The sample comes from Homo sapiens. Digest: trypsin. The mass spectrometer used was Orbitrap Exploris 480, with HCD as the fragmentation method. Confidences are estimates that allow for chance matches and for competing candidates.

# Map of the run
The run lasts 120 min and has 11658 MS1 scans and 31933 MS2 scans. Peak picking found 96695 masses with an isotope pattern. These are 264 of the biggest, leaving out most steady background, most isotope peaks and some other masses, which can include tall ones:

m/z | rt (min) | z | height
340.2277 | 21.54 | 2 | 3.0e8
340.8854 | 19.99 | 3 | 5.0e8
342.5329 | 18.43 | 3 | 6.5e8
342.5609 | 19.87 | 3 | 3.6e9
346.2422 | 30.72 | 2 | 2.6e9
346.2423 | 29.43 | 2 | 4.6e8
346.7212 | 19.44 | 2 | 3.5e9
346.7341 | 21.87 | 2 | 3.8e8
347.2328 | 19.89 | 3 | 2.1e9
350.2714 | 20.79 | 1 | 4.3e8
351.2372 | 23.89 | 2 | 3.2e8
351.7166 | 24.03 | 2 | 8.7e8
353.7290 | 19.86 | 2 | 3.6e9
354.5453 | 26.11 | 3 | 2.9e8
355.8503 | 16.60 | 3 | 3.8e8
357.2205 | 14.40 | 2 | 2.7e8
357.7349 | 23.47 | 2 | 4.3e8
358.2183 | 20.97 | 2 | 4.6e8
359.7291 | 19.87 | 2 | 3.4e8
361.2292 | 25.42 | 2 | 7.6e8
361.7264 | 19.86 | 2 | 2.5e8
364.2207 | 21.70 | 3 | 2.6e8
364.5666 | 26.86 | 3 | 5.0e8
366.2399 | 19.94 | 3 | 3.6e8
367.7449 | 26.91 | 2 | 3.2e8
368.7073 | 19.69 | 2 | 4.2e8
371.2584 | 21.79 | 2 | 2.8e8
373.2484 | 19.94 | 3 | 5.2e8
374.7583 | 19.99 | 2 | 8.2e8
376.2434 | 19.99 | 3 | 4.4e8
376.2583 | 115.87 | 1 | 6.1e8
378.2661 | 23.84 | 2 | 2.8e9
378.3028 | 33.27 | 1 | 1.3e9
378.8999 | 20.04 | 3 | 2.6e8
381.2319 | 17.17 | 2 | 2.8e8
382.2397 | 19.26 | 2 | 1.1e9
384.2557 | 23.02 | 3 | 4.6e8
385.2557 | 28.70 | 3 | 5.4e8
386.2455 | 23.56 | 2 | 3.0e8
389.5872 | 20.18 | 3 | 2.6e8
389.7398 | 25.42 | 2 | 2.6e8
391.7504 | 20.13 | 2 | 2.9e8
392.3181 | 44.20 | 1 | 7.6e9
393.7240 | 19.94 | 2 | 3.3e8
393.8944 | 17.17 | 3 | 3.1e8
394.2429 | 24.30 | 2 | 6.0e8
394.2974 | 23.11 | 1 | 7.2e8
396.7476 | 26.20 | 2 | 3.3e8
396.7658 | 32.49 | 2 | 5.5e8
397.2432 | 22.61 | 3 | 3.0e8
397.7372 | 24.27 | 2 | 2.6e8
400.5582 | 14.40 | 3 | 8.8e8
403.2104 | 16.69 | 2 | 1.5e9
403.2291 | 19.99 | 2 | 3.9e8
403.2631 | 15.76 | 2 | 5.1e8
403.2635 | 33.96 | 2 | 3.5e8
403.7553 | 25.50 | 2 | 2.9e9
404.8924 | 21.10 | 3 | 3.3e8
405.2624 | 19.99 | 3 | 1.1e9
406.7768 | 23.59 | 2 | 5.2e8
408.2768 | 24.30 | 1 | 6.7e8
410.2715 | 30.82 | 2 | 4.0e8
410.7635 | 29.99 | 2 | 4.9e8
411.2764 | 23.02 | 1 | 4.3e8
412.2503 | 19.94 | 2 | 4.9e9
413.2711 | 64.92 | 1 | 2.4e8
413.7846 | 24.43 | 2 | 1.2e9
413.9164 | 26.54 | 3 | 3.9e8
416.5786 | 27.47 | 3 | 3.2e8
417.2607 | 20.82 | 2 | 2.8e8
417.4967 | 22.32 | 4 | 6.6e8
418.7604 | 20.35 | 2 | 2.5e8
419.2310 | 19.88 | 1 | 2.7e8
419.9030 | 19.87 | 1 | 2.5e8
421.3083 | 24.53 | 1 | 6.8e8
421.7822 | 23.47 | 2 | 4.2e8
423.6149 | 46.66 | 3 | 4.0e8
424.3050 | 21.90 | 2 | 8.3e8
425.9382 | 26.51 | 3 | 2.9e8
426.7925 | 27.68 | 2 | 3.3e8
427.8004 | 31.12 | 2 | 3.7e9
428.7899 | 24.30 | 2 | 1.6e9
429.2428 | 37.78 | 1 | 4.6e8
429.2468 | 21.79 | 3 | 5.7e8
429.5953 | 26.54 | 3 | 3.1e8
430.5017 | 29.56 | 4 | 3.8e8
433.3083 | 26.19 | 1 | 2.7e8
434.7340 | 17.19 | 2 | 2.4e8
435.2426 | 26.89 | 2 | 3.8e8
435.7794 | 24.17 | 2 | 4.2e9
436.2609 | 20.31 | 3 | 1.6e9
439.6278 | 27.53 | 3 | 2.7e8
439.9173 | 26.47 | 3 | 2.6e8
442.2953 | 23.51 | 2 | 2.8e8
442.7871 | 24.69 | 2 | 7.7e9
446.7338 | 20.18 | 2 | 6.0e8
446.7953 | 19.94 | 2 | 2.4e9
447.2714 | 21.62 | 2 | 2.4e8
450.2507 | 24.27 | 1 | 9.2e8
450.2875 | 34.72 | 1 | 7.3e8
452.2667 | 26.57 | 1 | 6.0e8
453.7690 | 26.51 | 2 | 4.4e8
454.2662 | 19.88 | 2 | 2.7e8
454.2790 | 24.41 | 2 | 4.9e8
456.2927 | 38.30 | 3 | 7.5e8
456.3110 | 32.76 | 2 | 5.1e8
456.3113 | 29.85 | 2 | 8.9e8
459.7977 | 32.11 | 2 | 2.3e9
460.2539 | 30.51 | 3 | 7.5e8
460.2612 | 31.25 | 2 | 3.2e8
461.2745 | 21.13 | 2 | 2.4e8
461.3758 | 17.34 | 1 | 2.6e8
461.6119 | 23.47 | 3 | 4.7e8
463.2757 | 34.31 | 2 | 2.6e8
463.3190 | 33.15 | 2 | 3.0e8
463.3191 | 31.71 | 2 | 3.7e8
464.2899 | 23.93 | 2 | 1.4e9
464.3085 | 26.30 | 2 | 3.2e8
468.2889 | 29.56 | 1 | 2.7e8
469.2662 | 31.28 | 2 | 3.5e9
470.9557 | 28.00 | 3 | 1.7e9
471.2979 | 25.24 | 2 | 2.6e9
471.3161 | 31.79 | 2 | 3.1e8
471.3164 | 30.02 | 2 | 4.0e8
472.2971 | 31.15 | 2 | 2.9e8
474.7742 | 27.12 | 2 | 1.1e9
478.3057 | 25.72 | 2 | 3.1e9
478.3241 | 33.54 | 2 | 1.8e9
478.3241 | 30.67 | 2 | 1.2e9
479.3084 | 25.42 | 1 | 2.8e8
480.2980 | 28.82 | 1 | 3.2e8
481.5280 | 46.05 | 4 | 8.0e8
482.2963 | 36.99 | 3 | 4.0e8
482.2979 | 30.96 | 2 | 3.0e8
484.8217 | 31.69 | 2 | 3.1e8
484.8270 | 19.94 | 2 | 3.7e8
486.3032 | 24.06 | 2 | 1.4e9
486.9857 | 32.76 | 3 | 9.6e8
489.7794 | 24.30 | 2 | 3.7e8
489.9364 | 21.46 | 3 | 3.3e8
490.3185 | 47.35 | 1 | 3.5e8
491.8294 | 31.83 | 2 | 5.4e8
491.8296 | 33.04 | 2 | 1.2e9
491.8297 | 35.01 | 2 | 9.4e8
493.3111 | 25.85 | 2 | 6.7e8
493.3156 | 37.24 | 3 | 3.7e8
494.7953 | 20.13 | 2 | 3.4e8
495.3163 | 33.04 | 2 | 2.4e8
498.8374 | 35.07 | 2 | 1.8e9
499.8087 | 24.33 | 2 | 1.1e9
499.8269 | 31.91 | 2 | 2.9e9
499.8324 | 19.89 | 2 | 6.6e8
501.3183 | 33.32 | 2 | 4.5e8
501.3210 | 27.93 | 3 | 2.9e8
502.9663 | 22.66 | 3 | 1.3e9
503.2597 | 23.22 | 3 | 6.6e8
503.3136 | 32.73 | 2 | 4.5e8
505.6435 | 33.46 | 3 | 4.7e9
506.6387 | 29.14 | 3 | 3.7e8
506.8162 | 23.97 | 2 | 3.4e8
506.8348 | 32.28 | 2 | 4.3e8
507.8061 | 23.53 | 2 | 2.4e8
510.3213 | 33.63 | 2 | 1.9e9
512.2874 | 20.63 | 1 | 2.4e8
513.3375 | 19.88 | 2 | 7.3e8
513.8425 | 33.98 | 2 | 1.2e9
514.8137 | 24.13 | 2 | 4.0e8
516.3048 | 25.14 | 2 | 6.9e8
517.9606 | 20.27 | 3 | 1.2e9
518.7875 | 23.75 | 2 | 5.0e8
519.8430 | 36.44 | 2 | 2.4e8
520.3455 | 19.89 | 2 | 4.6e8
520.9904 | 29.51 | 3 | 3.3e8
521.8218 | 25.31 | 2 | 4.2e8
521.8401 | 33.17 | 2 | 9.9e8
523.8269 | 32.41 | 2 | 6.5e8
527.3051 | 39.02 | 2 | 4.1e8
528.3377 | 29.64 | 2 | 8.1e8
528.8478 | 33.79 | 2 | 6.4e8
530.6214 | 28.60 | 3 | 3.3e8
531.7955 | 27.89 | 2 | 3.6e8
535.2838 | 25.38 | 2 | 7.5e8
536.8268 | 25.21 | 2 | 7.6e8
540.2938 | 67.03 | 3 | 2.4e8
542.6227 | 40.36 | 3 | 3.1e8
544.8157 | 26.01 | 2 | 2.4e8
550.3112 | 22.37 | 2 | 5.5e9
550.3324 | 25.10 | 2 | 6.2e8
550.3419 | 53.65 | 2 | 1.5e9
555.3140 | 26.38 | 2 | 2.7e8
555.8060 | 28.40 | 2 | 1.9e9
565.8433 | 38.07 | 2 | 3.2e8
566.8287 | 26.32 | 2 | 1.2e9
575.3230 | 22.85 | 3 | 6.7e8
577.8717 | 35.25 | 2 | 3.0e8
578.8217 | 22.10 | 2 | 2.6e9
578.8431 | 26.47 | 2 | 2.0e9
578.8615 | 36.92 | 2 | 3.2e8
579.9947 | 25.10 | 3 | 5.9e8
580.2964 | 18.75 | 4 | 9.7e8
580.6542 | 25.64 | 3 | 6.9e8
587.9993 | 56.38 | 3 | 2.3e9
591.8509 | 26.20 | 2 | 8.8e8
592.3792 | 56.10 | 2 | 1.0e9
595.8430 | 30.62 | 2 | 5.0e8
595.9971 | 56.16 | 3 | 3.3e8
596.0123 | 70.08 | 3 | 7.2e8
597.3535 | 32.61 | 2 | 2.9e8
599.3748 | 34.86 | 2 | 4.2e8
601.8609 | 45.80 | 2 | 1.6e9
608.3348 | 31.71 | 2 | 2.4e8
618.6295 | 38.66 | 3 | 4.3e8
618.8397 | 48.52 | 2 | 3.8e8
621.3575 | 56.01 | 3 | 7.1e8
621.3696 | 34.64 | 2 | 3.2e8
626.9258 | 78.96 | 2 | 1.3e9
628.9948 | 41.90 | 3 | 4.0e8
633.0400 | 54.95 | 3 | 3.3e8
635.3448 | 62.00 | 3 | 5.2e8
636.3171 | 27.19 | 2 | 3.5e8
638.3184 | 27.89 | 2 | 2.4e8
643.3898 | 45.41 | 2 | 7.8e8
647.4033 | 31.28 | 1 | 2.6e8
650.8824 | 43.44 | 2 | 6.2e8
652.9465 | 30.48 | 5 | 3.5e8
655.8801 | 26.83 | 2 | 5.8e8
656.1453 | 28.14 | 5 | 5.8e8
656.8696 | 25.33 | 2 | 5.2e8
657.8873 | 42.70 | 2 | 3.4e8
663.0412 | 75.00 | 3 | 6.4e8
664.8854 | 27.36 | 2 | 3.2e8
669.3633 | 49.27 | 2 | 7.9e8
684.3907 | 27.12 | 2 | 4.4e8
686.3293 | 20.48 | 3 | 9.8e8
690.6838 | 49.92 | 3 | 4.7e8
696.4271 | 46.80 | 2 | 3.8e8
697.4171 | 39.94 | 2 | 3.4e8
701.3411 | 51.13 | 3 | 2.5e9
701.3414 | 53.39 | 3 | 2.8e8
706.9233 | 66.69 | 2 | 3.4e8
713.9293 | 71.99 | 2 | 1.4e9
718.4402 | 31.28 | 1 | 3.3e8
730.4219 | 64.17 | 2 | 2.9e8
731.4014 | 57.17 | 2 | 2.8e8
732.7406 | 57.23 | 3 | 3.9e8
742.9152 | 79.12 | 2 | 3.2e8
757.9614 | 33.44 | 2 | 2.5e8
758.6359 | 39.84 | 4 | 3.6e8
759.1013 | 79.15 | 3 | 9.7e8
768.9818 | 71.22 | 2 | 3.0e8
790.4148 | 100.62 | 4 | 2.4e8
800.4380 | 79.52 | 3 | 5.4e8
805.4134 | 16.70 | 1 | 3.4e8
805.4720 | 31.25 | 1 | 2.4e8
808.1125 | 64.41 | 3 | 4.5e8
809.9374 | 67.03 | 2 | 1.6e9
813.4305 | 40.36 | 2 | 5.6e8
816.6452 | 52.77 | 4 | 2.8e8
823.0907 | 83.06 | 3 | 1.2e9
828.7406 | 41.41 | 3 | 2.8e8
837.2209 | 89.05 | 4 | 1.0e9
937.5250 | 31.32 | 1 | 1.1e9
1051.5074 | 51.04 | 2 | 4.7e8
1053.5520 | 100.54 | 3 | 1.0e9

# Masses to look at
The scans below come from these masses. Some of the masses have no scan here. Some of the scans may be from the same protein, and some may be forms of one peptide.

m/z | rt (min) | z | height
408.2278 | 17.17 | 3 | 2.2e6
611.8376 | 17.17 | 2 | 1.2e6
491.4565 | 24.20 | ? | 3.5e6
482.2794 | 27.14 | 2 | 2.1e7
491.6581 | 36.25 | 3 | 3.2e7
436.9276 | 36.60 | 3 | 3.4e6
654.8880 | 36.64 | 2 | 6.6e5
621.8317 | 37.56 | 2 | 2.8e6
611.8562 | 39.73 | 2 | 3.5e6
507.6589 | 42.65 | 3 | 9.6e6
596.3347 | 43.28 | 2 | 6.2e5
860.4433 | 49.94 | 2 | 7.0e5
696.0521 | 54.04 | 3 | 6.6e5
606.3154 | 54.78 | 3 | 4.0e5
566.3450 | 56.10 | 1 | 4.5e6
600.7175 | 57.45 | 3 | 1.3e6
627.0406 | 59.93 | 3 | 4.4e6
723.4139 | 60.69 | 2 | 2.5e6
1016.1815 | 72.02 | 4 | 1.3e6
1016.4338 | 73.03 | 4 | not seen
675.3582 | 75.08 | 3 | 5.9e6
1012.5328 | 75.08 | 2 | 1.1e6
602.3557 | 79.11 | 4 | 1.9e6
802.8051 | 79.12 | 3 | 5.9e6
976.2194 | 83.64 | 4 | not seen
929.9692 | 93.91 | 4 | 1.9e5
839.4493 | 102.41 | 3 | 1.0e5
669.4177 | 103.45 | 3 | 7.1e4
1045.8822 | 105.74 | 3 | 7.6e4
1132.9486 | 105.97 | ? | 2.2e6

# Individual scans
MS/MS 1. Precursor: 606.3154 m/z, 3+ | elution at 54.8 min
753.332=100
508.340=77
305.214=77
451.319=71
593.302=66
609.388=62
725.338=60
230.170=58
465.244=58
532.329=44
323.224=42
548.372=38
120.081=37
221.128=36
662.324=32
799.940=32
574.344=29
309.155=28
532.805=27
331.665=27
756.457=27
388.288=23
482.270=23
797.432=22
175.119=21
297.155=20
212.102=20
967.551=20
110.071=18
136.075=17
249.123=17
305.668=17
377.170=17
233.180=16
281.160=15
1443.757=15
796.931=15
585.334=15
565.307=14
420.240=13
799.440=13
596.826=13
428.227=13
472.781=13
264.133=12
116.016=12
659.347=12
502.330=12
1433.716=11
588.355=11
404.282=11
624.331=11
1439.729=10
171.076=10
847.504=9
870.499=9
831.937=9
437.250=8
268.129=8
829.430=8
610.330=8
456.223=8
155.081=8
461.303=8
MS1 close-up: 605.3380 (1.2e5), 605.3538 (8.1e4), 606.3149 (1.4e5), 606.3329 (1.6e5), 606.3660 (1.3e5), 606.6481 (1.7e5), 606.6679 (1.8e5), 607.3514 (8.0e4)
Peptide: [TMTpro]-C[Carbamidomethyl]QC[Carbamidomethyl]PPNFTGK[TMTpro], 0.99
From: Latent-transforming growth factor beta-binding protein 1 (LTBP1, Q14766)
Matched peaks: 120.081 = imm(F), 305.214 = intact tag, 309.155 = internal-PPN, 437.250 = a1, 451.319 = y1, 456.223 = internal-PPNF, 465.244 = b1, 508.340 = y2, 532.805 = y7++, 565.307 = a2, 593.302 = b2, 609.388 = y3, 725.338 = a3, 753.332 = b3, 756.457 = y4, 870.499 = y5, 967.551 = y6

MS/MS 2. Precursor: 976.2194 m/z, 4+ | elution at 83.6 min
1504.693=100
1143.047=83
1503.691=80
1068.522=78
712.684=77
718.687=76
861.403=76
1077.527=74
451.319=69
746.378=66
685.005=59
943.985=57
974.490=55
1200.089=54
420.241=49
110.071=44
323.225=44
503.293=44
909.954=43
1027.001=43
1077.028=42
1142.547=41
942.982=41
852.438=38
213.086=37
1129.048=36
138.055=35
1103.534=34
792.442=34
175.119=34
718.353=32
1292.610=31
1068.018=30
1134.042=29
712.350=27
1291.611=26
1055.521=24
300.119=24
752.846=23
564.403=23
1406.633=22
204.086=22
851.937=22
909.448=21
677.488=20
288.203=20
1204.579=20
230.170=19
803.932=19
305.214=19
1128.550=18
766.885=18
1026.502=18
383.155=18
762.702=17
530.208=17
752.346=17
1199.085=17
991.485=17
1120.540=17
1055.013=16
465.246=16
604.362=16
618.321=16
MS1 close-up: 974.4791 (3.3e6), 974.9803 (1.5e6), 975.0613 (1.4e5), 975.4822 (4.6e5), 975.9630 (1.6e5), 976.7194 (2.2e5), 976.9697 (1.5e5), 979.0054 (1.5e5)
Peptide: [TMTpro]-DIASTPHELYRN[Deamidated]DYATMLPDSTEIDQDTINR picked at isotope +2, 0.90
From: Collagen alpha-2(VI) chain (COL6A2, P12110)
Matched peaks: 110.071 = imm(H), 175.119 = y1, 213.086 = internal-PD, 300.119 = internal-PDS, 305.214 = intact tag, 420.241 = b1, 503.293 = y4, 530.208 = internal-PDSTE, 604.362 = b3, 618.321 = y5, 718.353 = b16+++, 718.687 = b16+++ M+1, 746.378 = y6, 752.346 = y13++, 752.846 = y13++ M+1, 792.442 = b5, 851.937 = b12++, 852.438 = b12++ M+1, 861.403 = y7, 909.448 = b13++, 909.954 = b13++ M+1, 974.490 = y8, 1026.502 = b15++, 1027.001 = b15++ M+1, 1068.018 = b16-H2O++, 1068.522 = b16-NH3++, 1077.028 = b16++, 1077.527 = b16++ M+1, 1103.534 = y9, 1134.042 = b17-NH3++, 1142.547 = b17++, 1143.047 = b17++ M+1, 1199.085 = b18++, 1204.579 = y10, 1291.611 = y11, 1292.610 = y11 M+1, 1406.633 = y12, 1503.691 = y13, 1504.693 = y13 M+1

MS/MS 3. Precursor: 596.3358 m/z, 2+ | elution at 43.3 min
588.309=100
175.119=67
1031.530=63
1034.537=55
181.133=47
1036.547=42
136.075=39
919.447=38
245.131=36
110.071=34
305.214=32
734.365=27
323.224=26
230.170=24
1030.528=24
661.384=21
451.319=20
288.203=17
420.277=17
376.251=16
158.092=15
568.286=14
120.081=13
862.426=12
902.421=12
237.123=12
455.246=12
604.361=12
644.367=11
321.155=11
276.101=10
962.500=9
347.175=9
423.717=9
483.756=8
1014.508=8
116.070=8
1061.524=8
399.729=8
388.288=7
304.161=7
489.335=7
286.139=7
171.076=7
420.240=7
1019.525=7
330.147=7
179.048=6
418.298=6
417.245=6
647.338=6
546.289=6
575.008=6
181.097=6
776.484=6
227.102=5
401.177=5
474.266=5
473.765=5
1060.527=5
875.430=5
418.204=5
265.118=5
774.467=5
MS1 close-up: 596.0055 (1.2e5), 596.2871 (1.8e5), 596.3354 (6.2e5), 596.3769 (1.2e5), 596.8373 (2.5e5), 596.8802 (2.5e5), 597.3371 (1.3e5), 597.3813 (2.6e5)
Peptide: [TMTpro]-AIDGINQ[Deamidated]R, 0.99
From: Cathelicidin antimicrobial peptide (CAMP, P49913)
Matched peaks: 158.092 = y1-NH3, 175.119 = y1, 286.139 = internal-IDG, 304.161 = y2, 305.214 = intact tag, 376.251 = b1, 401.177 = y3-NH3, 418.204 = y3, 489.335 = b2, 588.309 = y5, 604.361 = b3, 661.384 = b4, 774.467 = b5

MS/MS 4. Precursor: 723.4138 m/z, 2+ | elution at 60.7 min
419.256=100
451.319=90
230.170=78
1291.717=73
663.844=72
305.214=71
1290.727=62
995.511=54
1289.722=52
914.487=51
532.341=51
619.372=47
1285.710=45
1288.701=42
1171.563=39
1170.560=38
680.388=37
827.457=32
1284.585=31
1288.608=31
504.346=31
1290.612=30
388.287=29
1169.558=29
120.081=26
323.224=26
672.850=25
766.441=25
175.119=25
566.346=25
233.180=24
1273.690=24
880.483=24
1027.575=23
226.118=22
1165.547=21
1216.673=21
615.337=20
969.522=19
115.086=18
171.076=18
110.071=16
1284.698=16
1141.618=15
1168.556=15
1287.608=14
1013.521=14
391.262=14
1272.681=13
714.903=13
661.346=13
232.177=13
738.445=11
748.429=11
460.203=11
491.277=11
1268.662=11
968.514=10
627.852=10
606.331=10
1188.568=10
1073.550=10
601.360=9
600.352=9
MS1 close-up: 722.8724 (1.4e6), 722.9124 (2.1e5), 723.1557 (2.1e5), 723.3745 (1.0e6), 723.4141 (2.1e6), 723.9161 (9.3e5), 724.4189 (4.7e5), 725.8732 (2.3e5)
Peptide: [TMTpro]-NISFNDK[TMTpro], 0.99
From: Moesin (MSN, P26038) (or a close relative)
Matched peaks: 120.081 = imm(F), 305.214 = intact tag, 391.262 = a1, 419.256 = b1, 451.319 = y1, 504.346 = a2, 532.341 = b2, 566.346 = y2, 601.360 = b3-H2O, 619.372 = b3, 680.388 = y3, 714.903 = parent-NH3++, 738.445 = a4, 748.429 = b4-H2O, 766.441 = b4, 827.457 = y4, 880.483 = b5, 914.487 = y5, 995.511 = b6, 1027.575 = y6

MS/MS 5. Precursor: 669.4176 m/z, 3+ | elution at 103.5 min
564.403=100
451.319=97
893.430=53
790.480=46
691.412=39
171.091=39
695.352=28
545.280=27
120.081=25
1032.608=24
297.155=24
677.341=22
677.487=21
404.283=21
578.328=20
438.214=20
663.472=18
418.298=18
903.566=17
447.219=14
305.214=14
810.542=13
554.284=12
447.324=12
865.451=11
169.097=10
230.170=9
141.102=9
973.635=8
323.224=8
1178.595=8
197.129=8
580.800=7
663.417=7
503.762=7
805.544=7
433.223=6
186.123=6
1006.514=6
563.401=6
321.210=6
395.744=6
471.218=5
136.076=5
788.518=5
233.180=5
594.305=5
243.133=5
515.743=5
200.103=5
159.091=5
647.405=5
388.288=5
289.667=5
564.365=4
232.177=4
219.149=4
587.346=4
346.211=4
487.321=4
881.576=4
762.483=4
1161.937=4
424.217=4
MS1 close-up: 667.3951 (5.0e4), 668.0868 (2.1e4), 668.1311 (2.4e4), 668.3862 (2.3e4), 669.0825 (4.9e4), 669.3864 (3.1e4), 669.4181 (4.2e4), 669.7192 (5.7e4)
Peptide: [TMTpro]-IC[Carbamidomethyl]IVIEPAQLLK[TMTpro] picked at isotope +1, 0.99
From: Tensin-3 (TNS3, Q68CZ2)
Matched peaks: 141.102 = internal-PA-CO, 169.097 = internal-PA, 200.103 = internal-AQ, 243.133 = internal-IE, 297.155 = internal-PAQ, 305.214 = intact tag, 418.298 = b1, 451.319 = y1, 487.321 = y6++, 564.403 = y2, 578.328 = b2, 677.487 = y3, 691.412 = b3, 762.483 = a4, 788.518 = y4-NH3, 790.480 = b4, 805.544 = y4, 903.566 = b5, 973.635 = y6, 1032.608 = b6

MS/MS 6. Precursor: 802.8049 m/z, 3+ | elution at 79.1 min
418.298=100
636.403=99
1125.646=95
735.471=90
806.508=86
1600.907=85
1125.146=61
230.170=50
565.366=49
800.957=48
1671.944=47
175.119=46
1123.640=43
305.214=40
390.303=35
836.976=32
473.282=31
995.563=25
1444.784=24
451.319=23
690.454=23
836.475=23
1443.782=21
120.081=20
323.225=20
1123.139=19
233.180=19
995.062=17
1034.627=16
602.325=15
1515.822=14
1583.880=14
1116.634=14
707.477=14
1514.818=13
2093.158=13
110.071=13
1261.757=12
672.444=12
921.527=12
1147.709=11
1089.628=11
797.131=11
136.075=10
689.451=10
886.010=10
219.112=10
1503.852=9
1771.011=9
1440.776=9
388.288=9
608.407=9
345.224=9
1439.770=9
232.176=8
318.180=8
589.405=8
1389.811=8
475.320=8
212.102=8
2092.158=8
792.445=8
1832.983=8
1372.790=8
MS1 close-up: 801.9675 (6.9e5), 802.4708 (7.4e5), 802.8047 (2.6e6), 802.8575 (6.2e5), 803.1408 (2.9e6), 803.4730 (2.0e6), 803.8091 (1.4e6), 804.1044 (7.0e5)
Peptide: [TMTpro]-LFAVAPNQNLK[TMTpro]EQGLR, 0.99
From: Collagen alpha-2(VI) chain (COL6A2, P12110)
Matched peaks: 120.081 = imm(F), 175.119 = y1, 212.102 = internal-PN, 219.112 = internal-FA, 305.214 = intact tag, 318.180 = internal-FAV, 345.224 = y3, 390.303 = a1, 418.298 = b1, 473.282 = y4, 565.366 = b2, 602.325 = y5, 608.407 = a3, 636.403 = b3, 707.477 = a4, 735.471 = b4, 792.445 = y11-NH3++, 797.131 = parent-NH3+++, 800.957 = y11++, 806.508 = b5, 836.475 = y12++, 836.976 = y12++ M+1, 886.010 = y13++, 921.527 = y14++, 995.062 = y15++, 995.563 = y15++ M+1, 1034.627 = y6, 1147.709 = y7, 1261.757 = y8, 1372.790 = b10, 1389.811 = y9, 1503.852 = y10, 1583.880 = y11-NH3, 1600.907 = y11, 1671.944 = y12, 1771.011 = y13

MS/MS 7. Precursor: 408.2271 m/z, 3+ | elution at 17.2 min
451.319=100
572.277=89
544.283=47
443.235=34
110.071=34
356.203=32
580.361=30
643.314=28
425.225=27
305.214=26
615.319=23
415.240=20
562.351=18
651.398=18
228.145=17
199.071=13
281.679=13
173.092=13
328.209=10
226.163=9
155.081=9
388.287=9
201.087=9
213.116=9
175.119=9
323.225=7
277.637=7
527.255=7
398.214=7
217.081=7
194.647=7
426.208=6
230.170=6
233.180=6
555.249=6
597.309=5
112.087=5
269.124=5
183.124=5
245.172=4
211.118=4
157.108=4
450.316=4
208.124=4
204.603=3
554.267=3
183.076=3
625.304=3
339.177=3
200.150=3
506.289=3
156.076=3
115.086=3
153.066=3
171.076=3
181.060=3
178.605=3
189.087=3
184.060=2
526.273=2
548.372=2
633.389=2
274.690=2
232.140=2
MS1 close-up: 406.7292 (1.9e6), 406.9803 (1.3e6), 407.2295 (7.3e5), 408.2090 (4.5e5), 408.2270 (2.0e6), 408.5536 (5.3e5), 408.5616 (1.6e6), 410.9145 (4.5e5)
Peptide: RAQSEAEK[TMTpro], 0.99
From: Moesin (MSN, P26038)
Matched peaks: 112.087 = imm(R-NH3), 173.092 = internal-EA-CO, 178.605 = b3++, 183.076 = internal-EA-H2O, 189.087 = internal-SE-CO, 199.071 = internal-SE-H2O, 200.150 = a2, 201.087 = internal-EA, 211.118 = b2-NH3, 213.116 = b4-H2O++, 217.081 = internal-SE, 226.163 = y1++, 228.145 = b2, 277.637 = b5-H2O++, 281.679 = y2-H2O++, 305.214 = intact tag, 328.209 = a3, 339.177 = b3-NH3, 356.203 = b3, 415.240 = a4, 425.225 = b4-H2O, 426.208 = b4-NH3, 443.235 = b4, 451.319 = y1, 544.283 = a5, 554.267 = b5-H2O, 555.249 = b5-NH3, 562.351 = y2-H2O, 572.277 = b5, 580.361 = y2, 615.319 = a6, 625.304 = b6-H2O, 633.389 = y3-H2O, 643.314 = b6, 651.398 = y3

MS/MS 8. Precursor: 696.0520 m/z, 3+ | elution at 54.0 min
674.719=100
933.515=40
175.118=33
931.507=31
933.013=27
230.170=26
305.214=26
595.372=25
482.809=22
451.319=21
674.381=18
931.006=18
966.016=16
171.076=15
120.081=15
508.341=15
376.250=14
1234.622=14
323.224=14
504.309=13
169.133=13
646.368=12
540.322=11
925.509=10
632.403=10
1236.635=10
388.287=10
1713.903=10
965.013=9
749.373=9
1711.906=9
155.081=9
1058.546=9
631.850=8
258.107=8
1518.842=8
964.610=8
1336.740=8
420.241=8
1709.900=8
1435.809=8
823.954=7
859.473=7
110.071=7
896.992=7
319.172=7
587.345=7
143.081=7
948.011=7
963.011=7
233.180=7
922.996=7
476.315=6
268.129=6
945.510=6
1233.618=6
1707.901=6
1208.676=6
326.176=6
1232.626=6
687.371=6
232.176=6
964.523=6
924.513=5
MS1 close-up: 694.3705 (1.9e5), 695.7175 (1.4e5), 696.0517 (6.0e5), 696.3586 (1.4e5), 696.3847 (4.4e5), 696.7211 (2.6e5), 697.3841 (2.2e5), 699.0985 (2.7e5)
Peptide: [TMTpro]-AQM[Oxidation]VQEDLE[Methyl]K[TMTpro]TR, 0.85
From: Moesin (MSN, P26038)
Matched peaks: 175.118 = y1, 305.214 = intact tag, 376.250 = b1, 476.315 = a2, 482.809 = y5++, 504.309 = b2, 540.322 = y6++, 587.345 = b3-CH4SO, 674.719 = parent-CH4SO+++, 896.992 = b10-H2O++, 948.011 = b11-NH3++, 964.610 = y5, 1058.546 = b7-CH4SO, 1208.676 = y7, 1336.740 = y8, 1435.809 = y9, 1518.842 = y10-CH4SO

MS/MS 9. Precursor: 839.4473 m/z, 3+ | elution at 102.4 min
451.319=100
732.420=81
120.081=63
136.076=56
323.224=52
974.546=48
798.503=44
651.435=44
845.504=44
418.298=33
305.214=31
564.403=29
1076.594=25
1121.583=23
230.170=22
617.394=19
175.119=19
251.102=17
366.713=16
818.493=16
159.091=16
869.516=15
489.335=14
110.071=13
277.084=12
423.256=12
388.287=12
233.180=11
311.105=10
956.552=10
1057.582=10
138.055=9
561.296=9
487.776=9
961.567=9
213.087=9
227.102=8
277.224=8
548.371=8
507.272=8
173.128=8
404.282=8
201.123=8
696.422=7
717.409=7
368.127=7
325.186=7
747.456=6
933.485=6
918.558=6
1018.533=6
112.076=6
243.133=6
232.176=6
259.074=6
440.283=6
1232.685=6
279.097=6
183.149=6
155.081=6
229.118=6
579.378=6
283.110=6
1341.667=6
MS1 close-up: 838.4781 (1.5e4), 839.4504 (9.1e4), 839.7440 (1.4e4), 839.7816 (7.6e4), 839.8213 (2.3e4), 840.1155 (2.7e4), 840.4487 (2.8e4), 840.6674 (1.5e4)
Peptide: [TMTpro]-IAQDLEM[Oxidation]YGVN[Deamidated]YFSIK[TMTpro], 0.98
From: Moesin (MSN, P26038)
Matched peaks: 120.081 = imm(F), 136.076 = imm(Y), 173.128 = internal-SI-CO, 201.123 = internal-SI, 229.118 = internal-DL, 243.133 = internal-LE, 251.102 = internal-N[Deamidated]Y-CO, 259.074 = internal-EM[Oxidation]-H2O, 277.084 = internal-EM[Oxidation], 279.097 = internal-N[Deamidated]Y, 283.110 = internal-M[Oxidation]Y-CO, 305.214 = intact tag, 311.105 = internal-M[Oxidation]Y, 368.127 = internal-M[Oxidation]YG, 418.298 = b1, 451.319 = y1, 489.335 = b2, 564.403 = y2, 617.394 = b3, 651.435 = y3, 732.420 = b4, 798.503 = y4, 845.504 = b5, 961.567 = y5, 974.546 = b6, 1057.582 = b7-CH4SO, 1076.594 = y6, 1121.583 = b7, 1232.685 = y8, 1341.667 = b9

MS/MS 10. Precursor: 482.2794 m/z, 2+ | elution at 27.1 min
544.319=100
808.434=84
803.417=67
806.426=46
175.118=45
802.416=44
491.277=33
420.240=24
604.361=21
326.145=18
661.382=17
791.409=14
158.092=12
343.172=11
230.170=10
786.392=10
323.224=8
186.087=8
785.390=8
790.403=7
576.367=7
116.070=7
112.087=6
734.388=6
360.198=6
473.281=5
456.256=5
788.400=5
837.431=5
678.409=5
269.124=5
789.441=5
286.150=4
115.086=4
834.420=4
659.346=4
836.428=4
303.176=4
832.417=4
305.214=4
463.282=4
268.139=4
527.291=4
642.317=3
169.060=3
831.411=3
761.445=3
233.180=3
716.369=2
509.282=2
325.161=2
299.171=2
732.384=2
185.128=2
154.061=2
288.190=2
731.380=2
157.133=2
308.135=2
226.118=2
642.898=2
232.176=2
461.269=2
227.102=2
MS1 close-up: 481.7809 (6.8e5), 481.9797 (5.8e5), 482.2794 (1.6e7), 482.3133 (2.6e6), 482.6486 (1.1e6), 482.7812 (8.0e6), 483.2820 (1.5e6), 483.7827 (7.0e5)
Peptide: [TMTpro]-DAIGGAR, 0.95
From: 26S proteasome regulatory subunit 7 (PSMC2, P35998)
Matched peaks: 112.087 = imm(R-NH3), 157.133 = internal-AI-CO, 158.092 = y1-NH3, 175.118 = y1, 185.128 = internal-AI, 186.087 = internal-GGA, 286.150 = y3-NH3, 299.171 = internal-AIGG, 303.176 = y3, 305.214 = intact tag, 343.172 = y4-NH3, 360.198 = y4, 420.240 = b1, 456.256 = y5-NH3, 463.282 = a2, 473.281 = y5, 491.277 = b2, 527.291 = y6-NH3, 544.319 = y6, 576.367 = a3, 604.361 = b3, 661.382 = b4, 761.445 = a6, 789.441 = b6

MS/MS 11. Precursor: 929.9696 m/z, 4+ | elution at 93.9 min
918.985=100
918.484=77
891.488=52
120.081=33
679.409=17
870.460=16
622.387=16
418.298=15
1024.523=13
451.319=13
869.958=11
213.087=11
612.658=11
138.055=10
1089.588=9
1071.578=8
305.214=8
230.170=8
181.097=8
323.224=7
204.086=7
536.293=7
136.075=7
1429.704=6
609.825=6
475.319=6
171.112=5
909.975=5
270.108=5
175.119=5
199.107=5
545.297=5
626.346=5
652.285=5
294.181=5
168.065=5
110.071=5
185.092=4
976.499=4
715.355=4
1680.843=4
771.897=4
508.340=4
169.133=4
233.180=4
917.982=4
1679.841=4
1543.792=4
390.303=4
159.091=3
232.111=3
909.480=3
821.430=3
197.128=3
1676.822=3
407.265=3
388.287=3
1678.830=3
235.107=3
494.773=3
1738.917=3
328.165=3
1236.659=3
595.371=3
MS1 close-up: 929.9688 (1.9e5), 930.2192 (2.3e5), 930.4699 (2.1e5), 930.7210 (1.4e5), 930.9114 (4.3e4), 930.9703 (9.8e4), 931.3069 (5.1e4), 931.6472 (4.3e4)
Peptide: [TMTpro]-IGFGPDPTFSSC[Carbamidomethyl]VPDPPVISEEK[TMTpro]GPC[Carbamidomethyl]YR, 0.99
From: Latent-transforming growth factor beta-binding protein 1 (LTBP1, Q14766)
Matched peaks: 120.081 = imm(F), 136.075 = imm(Y), 169.133 = internal-VP-CO, 171.112 = internal-PT-CO, 175.119 = y1, 181.097 = internal-PT-H2O, 185.092 = internal-PD-CO, 197.128 = internal-VP, 199.107 = internal-PT, 213.087 = internal-PD, 235.107 = internal-FS, 270.108 = internal-GPD, 294.181 = internal-PPV, 305.214 = intact tag, 390.303 = a1, 407.265 = internal-PPVI, 418.298 = b1, 475.319 = b2, 612.658 = y13+++, 622.387 = b3, 652.285 = y5, 679.409 = b4, 715.355 = y9++, 771.897 = y10++, 821.430 = y11++, 869.958 = y12++, 870.460 = y12++ M+1, 891.488 = b6, 909.480 = y13-H2O++, 909.975 = y13-NH3++, 918.484 = y13++, 918.985 = y13++ M+1, 1024.523 = y15++, 1071.578 = b8-H2O, 1089.588 = b8, 1236.659 = b9, 1429.704 = y9, 1738.917 = y12

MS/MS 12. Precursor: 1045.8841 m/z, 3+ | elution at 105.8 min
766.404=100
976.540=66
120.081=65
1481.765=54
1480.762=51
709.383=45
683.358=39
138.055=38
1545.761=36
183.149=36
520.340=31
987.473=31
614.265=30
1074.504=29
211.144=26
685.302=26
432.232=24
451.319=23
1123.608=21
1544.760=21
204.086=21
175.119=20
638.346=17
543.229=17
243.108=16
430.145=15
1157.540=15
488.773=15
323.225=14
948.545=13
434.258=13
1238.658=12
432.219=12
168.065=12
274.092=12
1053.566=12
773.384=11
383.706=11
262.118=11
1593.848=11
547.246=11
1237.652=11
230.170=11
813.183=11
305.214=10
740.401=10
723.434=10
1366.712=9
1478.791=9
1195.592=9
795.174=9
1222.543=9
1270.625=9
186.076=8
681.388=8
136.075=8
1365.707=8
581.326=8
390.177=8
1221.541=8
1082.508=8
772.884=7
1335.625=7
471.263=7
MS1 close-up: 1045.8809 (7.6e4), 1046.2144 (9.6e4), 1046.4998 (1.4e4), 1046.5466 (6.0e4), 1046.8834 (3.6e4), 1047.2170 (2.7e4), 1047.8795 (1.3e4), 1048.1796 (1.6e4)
Peptide: [TMTpro]-EFGAGPLFNQILPLLM[Oxidation]SPTLEDQER, 0.99
From: Splicing factor 3B subunit 1 (SF3B1, O75533)
Matched peaks: 120.081 = imm(F), 175.119 = y1, 305.214 = intact tag, 390.177 = internal-FNQ, 432.219 = y3, 434.258 = b1, 471.263 = internal-PLLM[Oxidation], 547.246 = y4, 581.326 = b2, 638.346 = b3, 681.388 = a4, 709.383 = b4, 766.404 = b5, 772.884 = y13++, 773.384 = y13++ M+1, 948.545 = a7, 976.540 = b7, 987.473 = y8, 1074.504 = y9, 1123.608 = b8, 1157.540 = y10-CH4SO, 1221.541 = y10, 1222.543 = y10 M+1, 1237.652 = b9, 1238.658 = b9 M+1, 1270.625 = y11-CH4SO, 1365.707 = b10, 1366.712 = b10 M+1, 1478.791 = b11, 1480.762 = y13-CH4SO, 1481.765 = y13-CH4SO M+1, 1544.760 = y13, 1545.761 = y13 M+1, 1593.848 = y14-CH4SO

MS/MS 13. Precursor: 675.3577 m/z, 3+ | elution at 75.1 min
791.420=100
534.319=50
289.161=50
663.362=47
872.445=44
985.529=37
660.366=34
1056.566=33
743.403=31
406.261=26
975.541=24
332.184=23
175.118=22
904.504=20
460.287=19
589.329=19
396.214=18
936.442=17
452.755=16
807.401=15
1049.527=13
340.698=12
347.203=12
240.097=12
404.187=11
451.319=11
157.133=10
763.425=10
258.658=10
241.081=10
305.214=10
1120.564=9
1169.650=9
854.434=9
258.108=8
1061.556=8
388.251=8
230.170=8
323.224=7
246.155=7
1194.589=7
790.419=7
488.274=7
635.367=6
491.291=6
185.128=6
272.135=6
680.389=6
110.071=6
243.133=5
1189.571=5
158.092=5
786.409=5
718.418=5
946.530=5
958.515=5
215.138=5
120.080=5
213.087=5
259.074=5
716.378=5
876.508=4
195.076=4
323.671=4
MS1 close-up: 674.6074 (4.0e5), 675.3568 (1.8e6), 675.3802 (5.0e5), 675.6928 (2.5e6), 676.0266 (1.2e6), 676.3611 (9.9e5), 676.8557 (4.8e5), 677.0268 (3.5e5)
Peptide: [TMTpro]-TQEQLALEM[Oxidation]AELTAR, 0.99
From: Moesin (MSN, P26038)
Matched peaks: 157.133 = internal-LA-CO, 158.092 = y1-NH3, 175.118 = y1, 185.128 = internal-LA, 215.138 = internal-LT, 240.097 = internal-QE-H2O, 243.133 = internal-LE, 246.155 = y2, 258.108 = internal-QE, 305.214 = intact tag, 347.203 = y3, 406.261 = b1, 460.287 = y4, 534.319 = b2, 589.329 = y5, 635.367 = a3, 660.366 = y6, 663.362 = b3, 743.403 = y7-CH4SO, 763.425 = a4, 791.420 = b4, 807.401 = y7, 872.445 = y8-CH4SO, 876.508 = a5, 904.504 = b5, 936.442 = y8, 958.515 = b6-NH3, 975.541 = b6, 985.529 = y9-CH4SO, 1049.527 = y9, 1056.566 = y10-CH4SO, 1120.564 = y10, 1169.650 = y11-CH4SO

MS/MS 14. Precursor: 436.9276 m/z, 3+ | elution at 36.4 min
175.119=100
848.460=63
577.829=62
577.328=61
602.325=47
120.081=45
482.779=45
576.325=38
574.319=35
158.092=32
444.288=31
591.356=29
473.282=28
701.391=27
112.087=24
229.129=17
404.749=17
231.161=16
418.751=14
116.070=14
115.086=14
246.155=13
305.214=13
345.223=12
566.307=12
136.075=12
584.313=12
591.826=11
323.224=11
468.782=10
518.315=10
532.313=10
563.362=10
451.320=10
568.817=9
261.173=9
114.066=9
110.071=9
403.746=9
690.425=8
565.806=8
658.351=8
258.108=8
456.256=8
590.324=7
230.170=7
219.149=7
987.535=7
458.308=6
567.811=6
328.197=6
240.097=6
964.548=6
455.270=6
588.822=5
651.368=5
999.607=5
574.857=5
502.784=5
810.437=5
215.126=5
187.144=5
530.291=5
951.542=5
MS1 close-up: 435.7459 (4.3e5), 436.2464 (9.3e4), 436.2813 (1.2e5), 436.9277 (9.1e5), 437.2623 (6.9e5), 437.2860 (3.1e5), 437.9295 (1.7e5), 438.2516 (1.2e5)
Peptide: [TMTpro]-RFVEQVAR, 0.99
From: Collagen alpha-2(VI) chain (COL6A2, P12110)
Matched peaks: 112.087 = imm(R-NH3), 120.081 = imm(F), 158.092 = y1-NH3, 175.119 = y1, 229.129 = y2-NH3, 231.161 = b1++, 240.097 = internal-EQ-H2O, 246.155 = y2, 258.108 = internal-EQ, 305.214 = intact tag, 328.197 = y3-NH3, 345.223 = y3, 418.751 = b4++, 455.270 = y4-H2O, 456.256 = y4-NH3, 473.282 = y4, 482.779 = b5++, 532.313 = b6++, 584.313 = y5-H2O, 591.356 = b2-NH3, 602.325 = y5, 690.425 = b3-NH3, 701.391 = y6, 848.460 = y7, 964.548 = b5

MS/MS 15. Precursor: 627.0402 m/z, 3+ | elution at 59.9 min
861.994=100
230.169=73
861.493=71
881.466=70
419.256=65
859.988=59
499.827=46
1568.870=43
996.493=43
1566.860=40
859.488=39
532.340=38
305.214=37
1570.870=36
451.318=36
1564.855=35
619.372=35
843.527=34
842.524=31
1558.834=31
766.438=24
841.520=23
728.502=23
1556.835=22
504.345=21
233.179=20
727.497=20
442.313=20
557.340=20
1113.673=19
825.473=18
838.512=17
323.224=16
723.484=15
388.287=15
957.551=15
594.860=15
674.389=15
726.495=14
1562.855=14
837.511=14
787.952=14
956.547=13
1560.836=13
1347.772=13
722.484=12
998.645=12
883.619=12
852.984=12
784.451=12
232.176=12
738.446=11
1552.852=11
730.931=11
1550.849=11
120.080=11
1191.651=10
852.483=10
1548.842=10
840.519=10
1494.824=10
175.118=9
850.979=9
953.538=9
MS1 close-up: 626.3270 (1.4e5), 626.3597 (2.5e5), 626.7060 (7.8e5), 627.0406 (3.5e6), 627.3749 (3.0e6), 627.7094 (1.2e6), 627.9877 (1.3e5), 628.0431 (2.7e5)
Against scan 4, the neutral mass is about 433.29 Da heavier. Shared peaks include scan 4's b1, b2, b3, b4 and y1. Moved by the same mass: scan 4's y3 to 1113.673 (y4 here), y5 to 1347.772 (y6 here).
Peptide: [TMTpro]-NISFN[Deamidated]DK[TMTpro]K[TMTpro], 0.99
From: Moesin (MSN, P26038) (or a close relative)
Matched peaks: 120.080 = imm(F), 305.214 = intact tag, 419.256 = b1, 442.313 = y2++, 451.318 = y1, 499.827 = y3++, 504.345 = a2, 532.340 = b2, 557.340 = y4++, 619.372 = b3, 674.389 = y6++, 730.931 = y7++, 738.446 = a4, 766.438 = b4, 881.466 = b5, 883.619 = y2, 996.493 = b6, 998.645 = y3, 1113.673 = y4, 1347.772 = y6

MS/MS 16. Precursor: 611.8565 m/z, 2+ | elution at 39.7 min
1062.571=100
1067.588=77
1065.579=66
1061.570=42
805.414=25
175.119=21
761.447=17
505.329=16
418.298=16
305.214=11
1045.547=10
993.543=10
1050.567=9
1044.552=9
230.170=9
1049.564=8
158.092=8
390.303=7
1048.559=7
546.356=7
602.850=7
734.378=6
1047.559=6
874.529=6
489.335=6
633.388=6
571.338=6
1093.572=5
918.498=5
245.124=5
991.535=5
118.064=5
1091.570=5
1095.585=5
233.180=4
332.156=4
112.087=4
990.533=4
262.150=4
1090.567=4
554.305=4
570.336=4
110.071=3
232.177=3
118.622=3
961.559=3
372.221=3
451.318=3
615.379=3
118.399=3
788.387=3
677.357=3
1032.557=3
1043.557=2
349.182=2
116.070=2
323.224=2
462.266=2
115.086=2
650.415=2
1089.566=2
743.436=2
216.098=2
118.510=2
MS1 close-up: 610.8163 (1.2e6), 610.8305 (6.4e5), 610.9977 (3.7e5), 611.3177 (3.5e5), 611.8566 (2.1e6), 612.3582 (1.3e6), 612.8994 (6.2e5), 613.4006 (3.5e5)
Peptide: [TMTpro]-IAGSQLSSR, 0.99
From: Integrin alpha-X (ITGAX, P20702)
Matched peaks: 112.087 = imm(R-NH3), 158.092 = y1-NH3, 175.119 = y1, 216.098 = internal-AGS, 245.124 = y2-NH3, 262.150 = y2, 305.214 = intact tag, 332.156 = y3-NH3, 349.182 = y3, 390.303 = a1, 418.298 = b1, 462.266 = y4, 489.335 = b2, 546.356 = b3, 602.850 = parent-H2O++, 615.379 = b4-H2O, 633.388 = b4, 677.357 = y6, 734.378 = y7, 743.436 = b5-H2O, 761.447 = b5, 788.387 = y8-NH3, 805.414 = y8, 874.529 = b6, 961.559 = b7

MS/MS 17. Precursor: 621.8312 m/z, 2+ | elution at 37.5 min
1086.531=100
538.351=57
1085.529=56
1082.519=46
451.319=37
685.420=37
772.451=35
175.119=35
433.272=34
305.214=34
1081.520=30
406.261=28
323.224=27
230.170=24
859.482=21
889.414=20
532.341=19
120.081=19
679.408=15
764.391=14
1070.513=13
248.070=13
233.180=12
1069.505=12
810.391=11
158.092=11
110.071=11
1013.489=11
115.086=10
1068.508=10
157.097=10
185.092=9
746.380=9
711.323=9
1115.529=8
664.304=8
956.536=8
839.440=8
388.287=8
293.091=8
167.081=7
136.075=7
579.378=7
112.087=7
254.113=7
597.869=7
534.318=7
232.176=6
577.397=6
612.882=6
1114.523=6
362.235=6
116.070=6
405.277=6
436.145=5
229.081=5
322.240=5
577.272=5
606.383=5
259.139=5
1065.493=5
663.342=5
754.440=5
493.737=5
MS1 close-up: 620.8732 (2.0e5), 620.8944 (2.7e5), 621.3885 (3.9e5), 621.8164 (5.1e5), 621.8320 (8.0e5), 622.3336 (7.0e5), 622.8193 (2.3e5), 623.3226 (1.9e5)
Peptide: [TMTpro]-QVFC[Carbamidomethyl]QTR, 0.95
From: ADAMTS-like protein 1 (ADAMTSL1, Q8N6G6)
Matched peaks: 112.087 = imm(R-NH3), 120.081 = imm(F), 158.092 = y1-NH3, 175.119 = y1, 259.139 = y2-NH3, 305.214 = intact tag, 405.277 = a1, 433.272 = b1, 532.341 = b2, 679.408 = b3, 711.323 = y5, 810.391 = y6, 839.440 = b4

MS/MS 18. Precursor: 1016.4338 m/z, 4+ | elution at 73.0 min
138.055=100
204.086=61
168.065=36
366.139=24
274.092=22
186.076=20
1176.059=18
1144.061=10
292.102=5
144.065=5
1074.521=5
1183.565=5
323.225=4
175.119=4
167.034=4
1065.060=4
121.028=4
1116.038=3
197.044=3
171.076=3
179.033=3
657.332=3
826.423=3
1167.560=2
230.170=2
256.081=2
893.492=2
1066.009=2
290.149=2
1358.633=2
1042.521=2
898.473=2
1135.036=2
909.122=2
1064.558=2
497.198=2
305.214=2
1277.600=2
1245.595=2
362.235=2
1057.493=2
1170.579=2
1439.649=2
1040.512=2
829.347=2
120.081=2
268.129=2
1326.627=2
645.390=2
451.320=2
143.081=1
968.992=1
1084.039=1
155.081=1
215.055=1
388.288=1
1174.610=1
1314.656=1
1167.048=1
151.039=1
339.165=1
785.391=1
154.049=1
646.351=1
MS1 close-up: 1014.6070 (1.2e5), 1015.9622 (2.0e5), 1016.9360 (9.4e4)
Peptide: [TMTpro]-GTFTDC[Carbamidomethyl]ALAN[Glycan:HexNAc4Hex5NeuAc1]M[Oxidation]TEQIR picked at isotope +1, 0.90
From: Collagen alpha-2(VI) chain (COL6A2, P12110)
Matched peaks: 120.081 = imm(F), 138.055 = ox HexNAc fragment, 144.065 = ox HexNAc fragment, 168.065 = ox HexNAc-2H2O, 175.119 = y1, 186.076 = ox HexNAc-H2O, 204.086 = ox HexNAc, 274.092 = ox NeuAc-H2O, 292.102 = ox NeuAc, 305.214 = intact tag, 362.235 = b1, 366.139 = ox HexHexNAc, 646.351 = y5, 826.423 = b5, 1057.493 = b7, 1074.521 = y9-NH3, 1170.579 = b8, 1176.059 = Y1++, 1277.600 = Y2++, 1358.633 = Y3++, 1439.649 = Y4++

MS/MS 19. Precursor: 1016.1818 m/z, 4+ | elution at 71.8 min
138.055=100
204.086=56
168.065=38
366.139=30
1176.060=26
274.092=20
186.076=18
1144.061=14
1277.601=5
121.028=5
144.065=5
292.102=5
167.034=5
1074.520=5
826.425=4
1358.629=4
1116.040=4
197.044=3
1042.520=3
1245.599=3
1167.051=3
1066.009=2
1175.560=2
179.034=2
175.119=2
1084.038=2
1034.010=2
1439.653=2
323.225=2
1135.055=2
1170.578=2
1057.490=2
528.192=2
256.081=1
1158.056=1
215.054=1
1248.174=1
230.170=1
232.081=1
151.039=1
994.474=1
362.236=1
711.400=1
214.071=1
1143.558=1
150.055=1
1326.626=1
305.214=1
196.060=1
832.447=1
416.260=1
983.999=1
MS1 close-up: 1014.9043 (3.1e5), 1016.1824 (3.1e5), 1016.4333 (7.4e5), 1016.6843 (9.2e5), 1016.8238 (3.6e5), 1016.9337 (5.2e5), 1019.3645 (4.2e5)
Peptide: [TMTpro]-GTFTDC[Carbamidomethyl]ALAN[Glycan:HexNAc4Hex5NeuAc1]M[Oxidation]TEQIR, 0.90
From: Collagen alpha-2(VI) chain (COL6A2, P12110)
Matched peaks: 138.055 = ox HexNAc fragment, 144.065 = ox HexNAc fragment, 168.065 = ox HexNAc-2H2O, 175.119 = y1, 186.076 = ox HexNAc-H2O, 204.086 = ox HexNAc, 274.092 = ox NeuAc-H2O, 292.102 = ox NeuAc, 305.214 = intact tag, 362.236 = b1, 366.139 = ox HexHexNAc, 416.260 = y3, 528.192 = ox Hex2HexNAc, 711.400 = b4, 826.425 = b5, 1057.490 = b7, 1074.520 = y9-NH3, 1170.578 = b8, 1176.060 = Y1++, 1277.601 = Y2++, 1358.629 = Y3++, 1439.653 = Y4++

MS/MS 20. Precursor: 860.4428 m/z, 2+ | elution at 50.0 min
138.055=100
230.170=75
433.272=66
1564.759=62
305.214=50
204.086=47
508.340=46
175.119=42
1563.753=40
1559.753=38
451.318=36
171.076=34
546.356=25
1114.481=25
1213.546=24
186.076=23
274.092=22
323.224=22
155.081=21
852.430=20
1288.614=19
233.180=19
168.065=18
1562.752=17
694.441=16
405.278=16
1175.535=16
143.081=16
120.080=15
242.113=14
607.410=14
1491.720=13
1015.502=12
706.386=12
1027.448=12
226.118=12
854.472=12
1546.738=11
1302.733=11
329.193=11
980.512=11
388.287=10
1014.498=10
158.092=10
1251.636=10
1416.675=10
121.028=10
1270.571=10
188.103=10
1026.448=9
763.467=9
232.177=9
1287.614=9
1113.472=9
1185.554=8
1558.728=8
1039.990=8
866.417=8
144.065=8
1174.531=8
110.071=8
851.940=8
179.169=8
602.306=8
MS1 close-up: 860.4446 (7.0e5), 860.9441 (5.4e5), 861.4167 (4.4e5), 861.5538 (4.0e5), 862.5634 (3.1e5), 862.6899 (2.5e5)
Peptide: [TMTpro]-QLC[Carbamidomethyl]C[Carbamidomethyl]C[Carbamidomethyl]SVGK[TMTpro], 0.99
From: Latent-transforming growth factor beta-binding protein 1 (LTBP1, Q14766) (or a close relative)
Matched peaks: 305.214 = intact tag, 405.278 = a1, 433.272 = b1, 451.318 = y1, 508.340 = y2, 546.356 = b2, 607.410 = y3, 694.441 = y4, 706.386 = b3, 854.472 = y5, 866.417 = b4, 1014.498 = y6, 1015.502 = y6 M+1, 1026.448 = b5, 1027.448 = b5 M+1, 1113.472 = b6, 1174.531 = y7, 1287.614 = y8

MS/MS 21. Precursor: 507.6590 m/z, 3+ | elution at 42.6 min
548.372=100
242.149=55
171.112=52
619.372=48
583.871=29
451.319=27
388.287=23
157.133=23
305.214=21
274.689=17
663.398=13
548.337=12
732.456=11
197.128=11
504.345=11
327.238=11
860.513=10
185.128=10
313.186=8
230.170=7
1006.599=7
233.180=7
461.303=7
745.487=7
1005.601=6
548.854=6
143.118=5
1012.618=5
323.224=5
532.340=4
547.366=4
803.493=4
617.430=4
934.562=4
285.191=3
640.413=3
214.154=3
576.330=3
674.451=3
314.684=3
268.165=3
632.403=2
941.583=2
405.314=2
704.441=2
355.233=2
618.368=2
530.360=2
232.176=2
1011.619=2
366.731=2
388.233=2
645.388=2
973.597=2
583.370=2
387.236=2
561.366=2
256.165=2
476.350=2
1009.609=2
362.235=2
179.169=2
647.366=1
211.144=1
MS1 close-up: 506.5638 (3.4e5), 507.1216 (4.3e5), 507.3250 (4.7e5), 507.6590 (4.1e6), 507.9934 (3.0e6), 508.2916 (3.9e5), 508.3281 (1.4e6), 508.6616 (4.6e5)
Peptide: LGAIAK[TMTpro]DPK[TMTpro], 0.99
From: Collagen alpha-2(VI) chain (COL6A2, P12110)
Matched peaks: 143.118 = a2, 157.133 = internal-AI-CO, 171.112 = b2, 185.128 = internal-AI, 214.154 = a3, 242.149 = b3, 256.165 = internal-AIA, 274.689 = y2++, 305.214 = intact tag, 313.186 = internal-GAIA, 327.238 = a4, 355.233 = b4, 451.319 = y1, 476.350 = internal-AK[TMTpro]-CO, 504.345 = internal-AK[TMTpro], 530.360 = y2-H2O, 548.337 = internal-K[TMTpro]D, 548.372 = y2, 583.871 = y5++, 617.430 = internal-IAK[TMTpro], 619.372 = internal-AK[TMTpro]D, 640.413 = y6++, 645.388 = y3-H2O, 663.398 = y3, 704.441 = y8++, 732.456 = internal-IAK[TMTpro]D, 973.597 = b7

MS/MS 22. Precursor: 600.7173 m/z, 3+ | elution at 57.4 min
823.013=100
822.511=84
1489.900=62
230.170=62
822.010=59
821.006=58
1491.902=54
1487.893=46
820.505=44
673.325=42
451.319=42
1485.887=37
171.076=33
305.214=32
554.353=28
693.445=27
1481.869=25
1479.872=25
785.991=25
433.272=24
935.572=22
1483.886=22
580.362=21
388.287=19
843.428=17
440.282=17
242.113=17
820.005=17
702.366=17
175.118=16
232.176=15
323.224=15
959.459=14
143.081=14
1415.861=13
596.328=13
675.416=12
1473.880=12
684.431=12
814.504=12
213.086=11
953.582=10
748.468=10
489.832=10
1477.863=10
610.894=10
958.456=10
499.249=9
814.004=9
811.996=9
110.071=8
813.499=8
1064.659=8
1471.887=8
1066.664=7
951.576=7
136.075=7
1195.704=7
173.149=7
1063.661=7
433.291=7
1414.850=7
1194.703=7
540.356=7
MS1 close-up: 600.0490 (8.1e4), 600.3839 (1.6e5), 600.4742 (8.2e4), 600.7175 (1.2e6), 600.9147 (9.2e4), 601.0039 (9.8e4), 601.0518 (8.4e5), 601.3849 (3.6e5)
Peptide: [TMTpro]-QK[TMTpro]LELEK[TMTpro], 0.80; alternatively [TMTpro]-K[TMTpro]QIELEK[TMTpro], 0.20
Another sequence also explains some of the peaks.
From: Myb/SANT-like DNA-binding domain-containing protein 4 (MSANTD4, Q8NCY6), if the peptide is right
Matched peaks for the first candidate: 305.214 = intact tag, 433.272 = b1, 433.291 = b2++, 451.319 = y1, 489.832 = b3++, 554.353 = b4++, 580.362 = y2, 610.894 = b5++, 675.416 = b6++, 693.445 = y3, 935.572 = y5

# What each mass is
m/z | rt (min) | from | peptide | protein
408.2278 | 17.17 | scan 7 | RAQSEAEK[TMTpro] | MSN
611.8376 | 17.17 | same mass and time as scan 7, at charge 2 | RAQSEAEK[TMTpro] | MSN
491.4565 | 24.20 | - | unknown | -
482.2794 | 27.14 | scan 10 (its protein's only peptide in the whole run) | [TMTpro]-DAIGGAR | PSMC2 (rests on one peptide)
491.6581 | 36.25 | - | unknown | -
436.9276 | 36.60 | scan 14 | [TMTpro]-RFVEQVAR | COL6A2
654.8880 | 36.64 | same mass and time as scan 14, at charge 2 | [TMTpro]-RFVEQVAR | COL6A2
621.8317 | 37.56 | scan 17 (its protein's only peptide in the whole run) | [TMTpro]-QVFC[Carbamidomethyl]QTR | ADAMTSL1 (rests on one peptide)
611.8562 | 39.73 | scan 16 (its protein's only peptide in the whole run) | [TMTpro]-IAGSQLSSR | ITGAX (rests on one peptide)
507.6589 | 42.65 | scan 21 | LGAIAK[TMTpro]DPK[TMTpro] | COL6A2
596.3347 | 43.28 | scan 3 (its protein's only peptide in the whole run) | [TMTpro]-AIDGINQ[Deamidated]R | CAMP (rests on one peptide)
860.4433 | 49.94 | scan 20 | [TMTpro]-QLC[Carbamidomethyl]C[Carbamidomethyl]C[Carbamidomethyl]SVGK[TMTpro] | LTBP1 (or a close relative)
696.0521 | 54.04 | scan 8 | [TMTpro]-AQM[Oxidation]VQEDLE[Methyl]K[TMTpro]TR | MSN
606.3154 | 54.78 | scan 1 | [TMTpro]-C[Carbamidomethyl]QC[Carbamidomethyl]PPNFTGK[TMTpro] | LTBP1
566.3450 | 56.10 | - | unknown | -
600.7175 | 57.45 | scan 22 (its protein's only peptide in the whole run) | [TMTpro]-QK[TMTpro]LELEK[TMTpro] (uncertain) | MSANTD4, if the peptide is right (rests on one peptide)
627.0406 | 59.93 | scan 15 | [TMTpro]-NISFN[Deamidated]DK[TMTpro]K[TMTpro] | MSN (or a close relative)
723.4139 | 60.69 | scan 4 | [TMTpro]-NISFNDK[TMTpro] | MSN (or a close relative)
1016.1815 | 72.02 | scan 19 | [TMTpro]-GTFTDC[Carbamidomethyl]ALAN[Glycan:HexNAc4Hex5NeuAc1]M[Oxidation]TEQIR | COL6A2
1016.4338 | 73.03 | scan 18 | [TMTpro]-GTFTDC[Carbamidomethyl]ALAN[Glycan:HexNAc4Hex5NeuAc1]M[Oxidation]TEQIR picked at isotope +1 | COL6A2
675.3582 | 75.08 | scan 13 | [TMTpro]-TQEQLALEM[Oxidation]AELTAR | MSN
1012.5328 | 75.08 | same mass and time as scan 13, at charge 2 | [TMTpro]-TQEQLALEM[Oxidation]AELTAR | MSN
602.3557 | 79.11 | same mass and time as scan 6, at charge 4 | [TMTpro]-LFAVAPNQNLK[TMTpro]EQGLR | COL6A2
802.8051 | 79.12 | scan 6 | [TMTpro]-LFAVAPNQNLK[TMTpro]EQGLR | COL6A2
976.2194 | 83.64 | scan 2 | [TMTpro]-DIASTPHELYRN[Deamidated]DYATMLPDSTEIDQDTINR picked at isotope +2 | COL6A2
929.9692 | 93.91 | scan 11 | [TMTpro]-IGFGPDPTFSSC[Carbamidomethyl]VPDPPVISEEK[TMTpro]GPC[Carbamidomethyl]YR | LTBP1
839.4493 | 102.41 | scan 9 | [TMTpro]-IAQDLEM[Oxidation]YGVN[Deamidated]YFSIK[TMTpro] | MSN
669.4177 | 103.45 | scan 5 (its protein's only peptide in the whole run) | [TMTpro]-IC[Carbamidomethyl]IVIEPAQLLK[TMTpro] picked at isotope +1 | TNS3 (rests on one peptide)
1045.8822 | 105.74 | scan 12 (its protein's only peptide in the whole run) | [TMTpro]-EFGAGPLFNQILPLLM[Oxidation]SPTLEDQER | SF3B1 (rests on one peptide)
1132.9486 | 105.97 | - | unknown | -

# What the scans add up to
- Scans 1, 11 and 20: 3 peptides of Latent-transforming growth factor beta-binding protein 1 (LTBP1, Q14766). These scans cover residues 419-428, 654-681 and 700-708 of its 1721 residues. 1 of the peptides could also come from a close relative.
- Scans 2, 6, 14, 18, 19 and 21: 5 peptides of Collagen alpha-2(VI) chain (COL6A2, P12110). These scans cover residues 131-146, 187-233, 645-653 and 854-861 of its 1019 residues.
- Scans 4, 7, 8, 9, 13 and 15: 6 peptides of Moesin (MSN, P26038). These scans cover residues 194-209, 247-254, 381-388, 413-427 and 449-460 of its 577 residues. 2 of the peptides could also come from a close relative.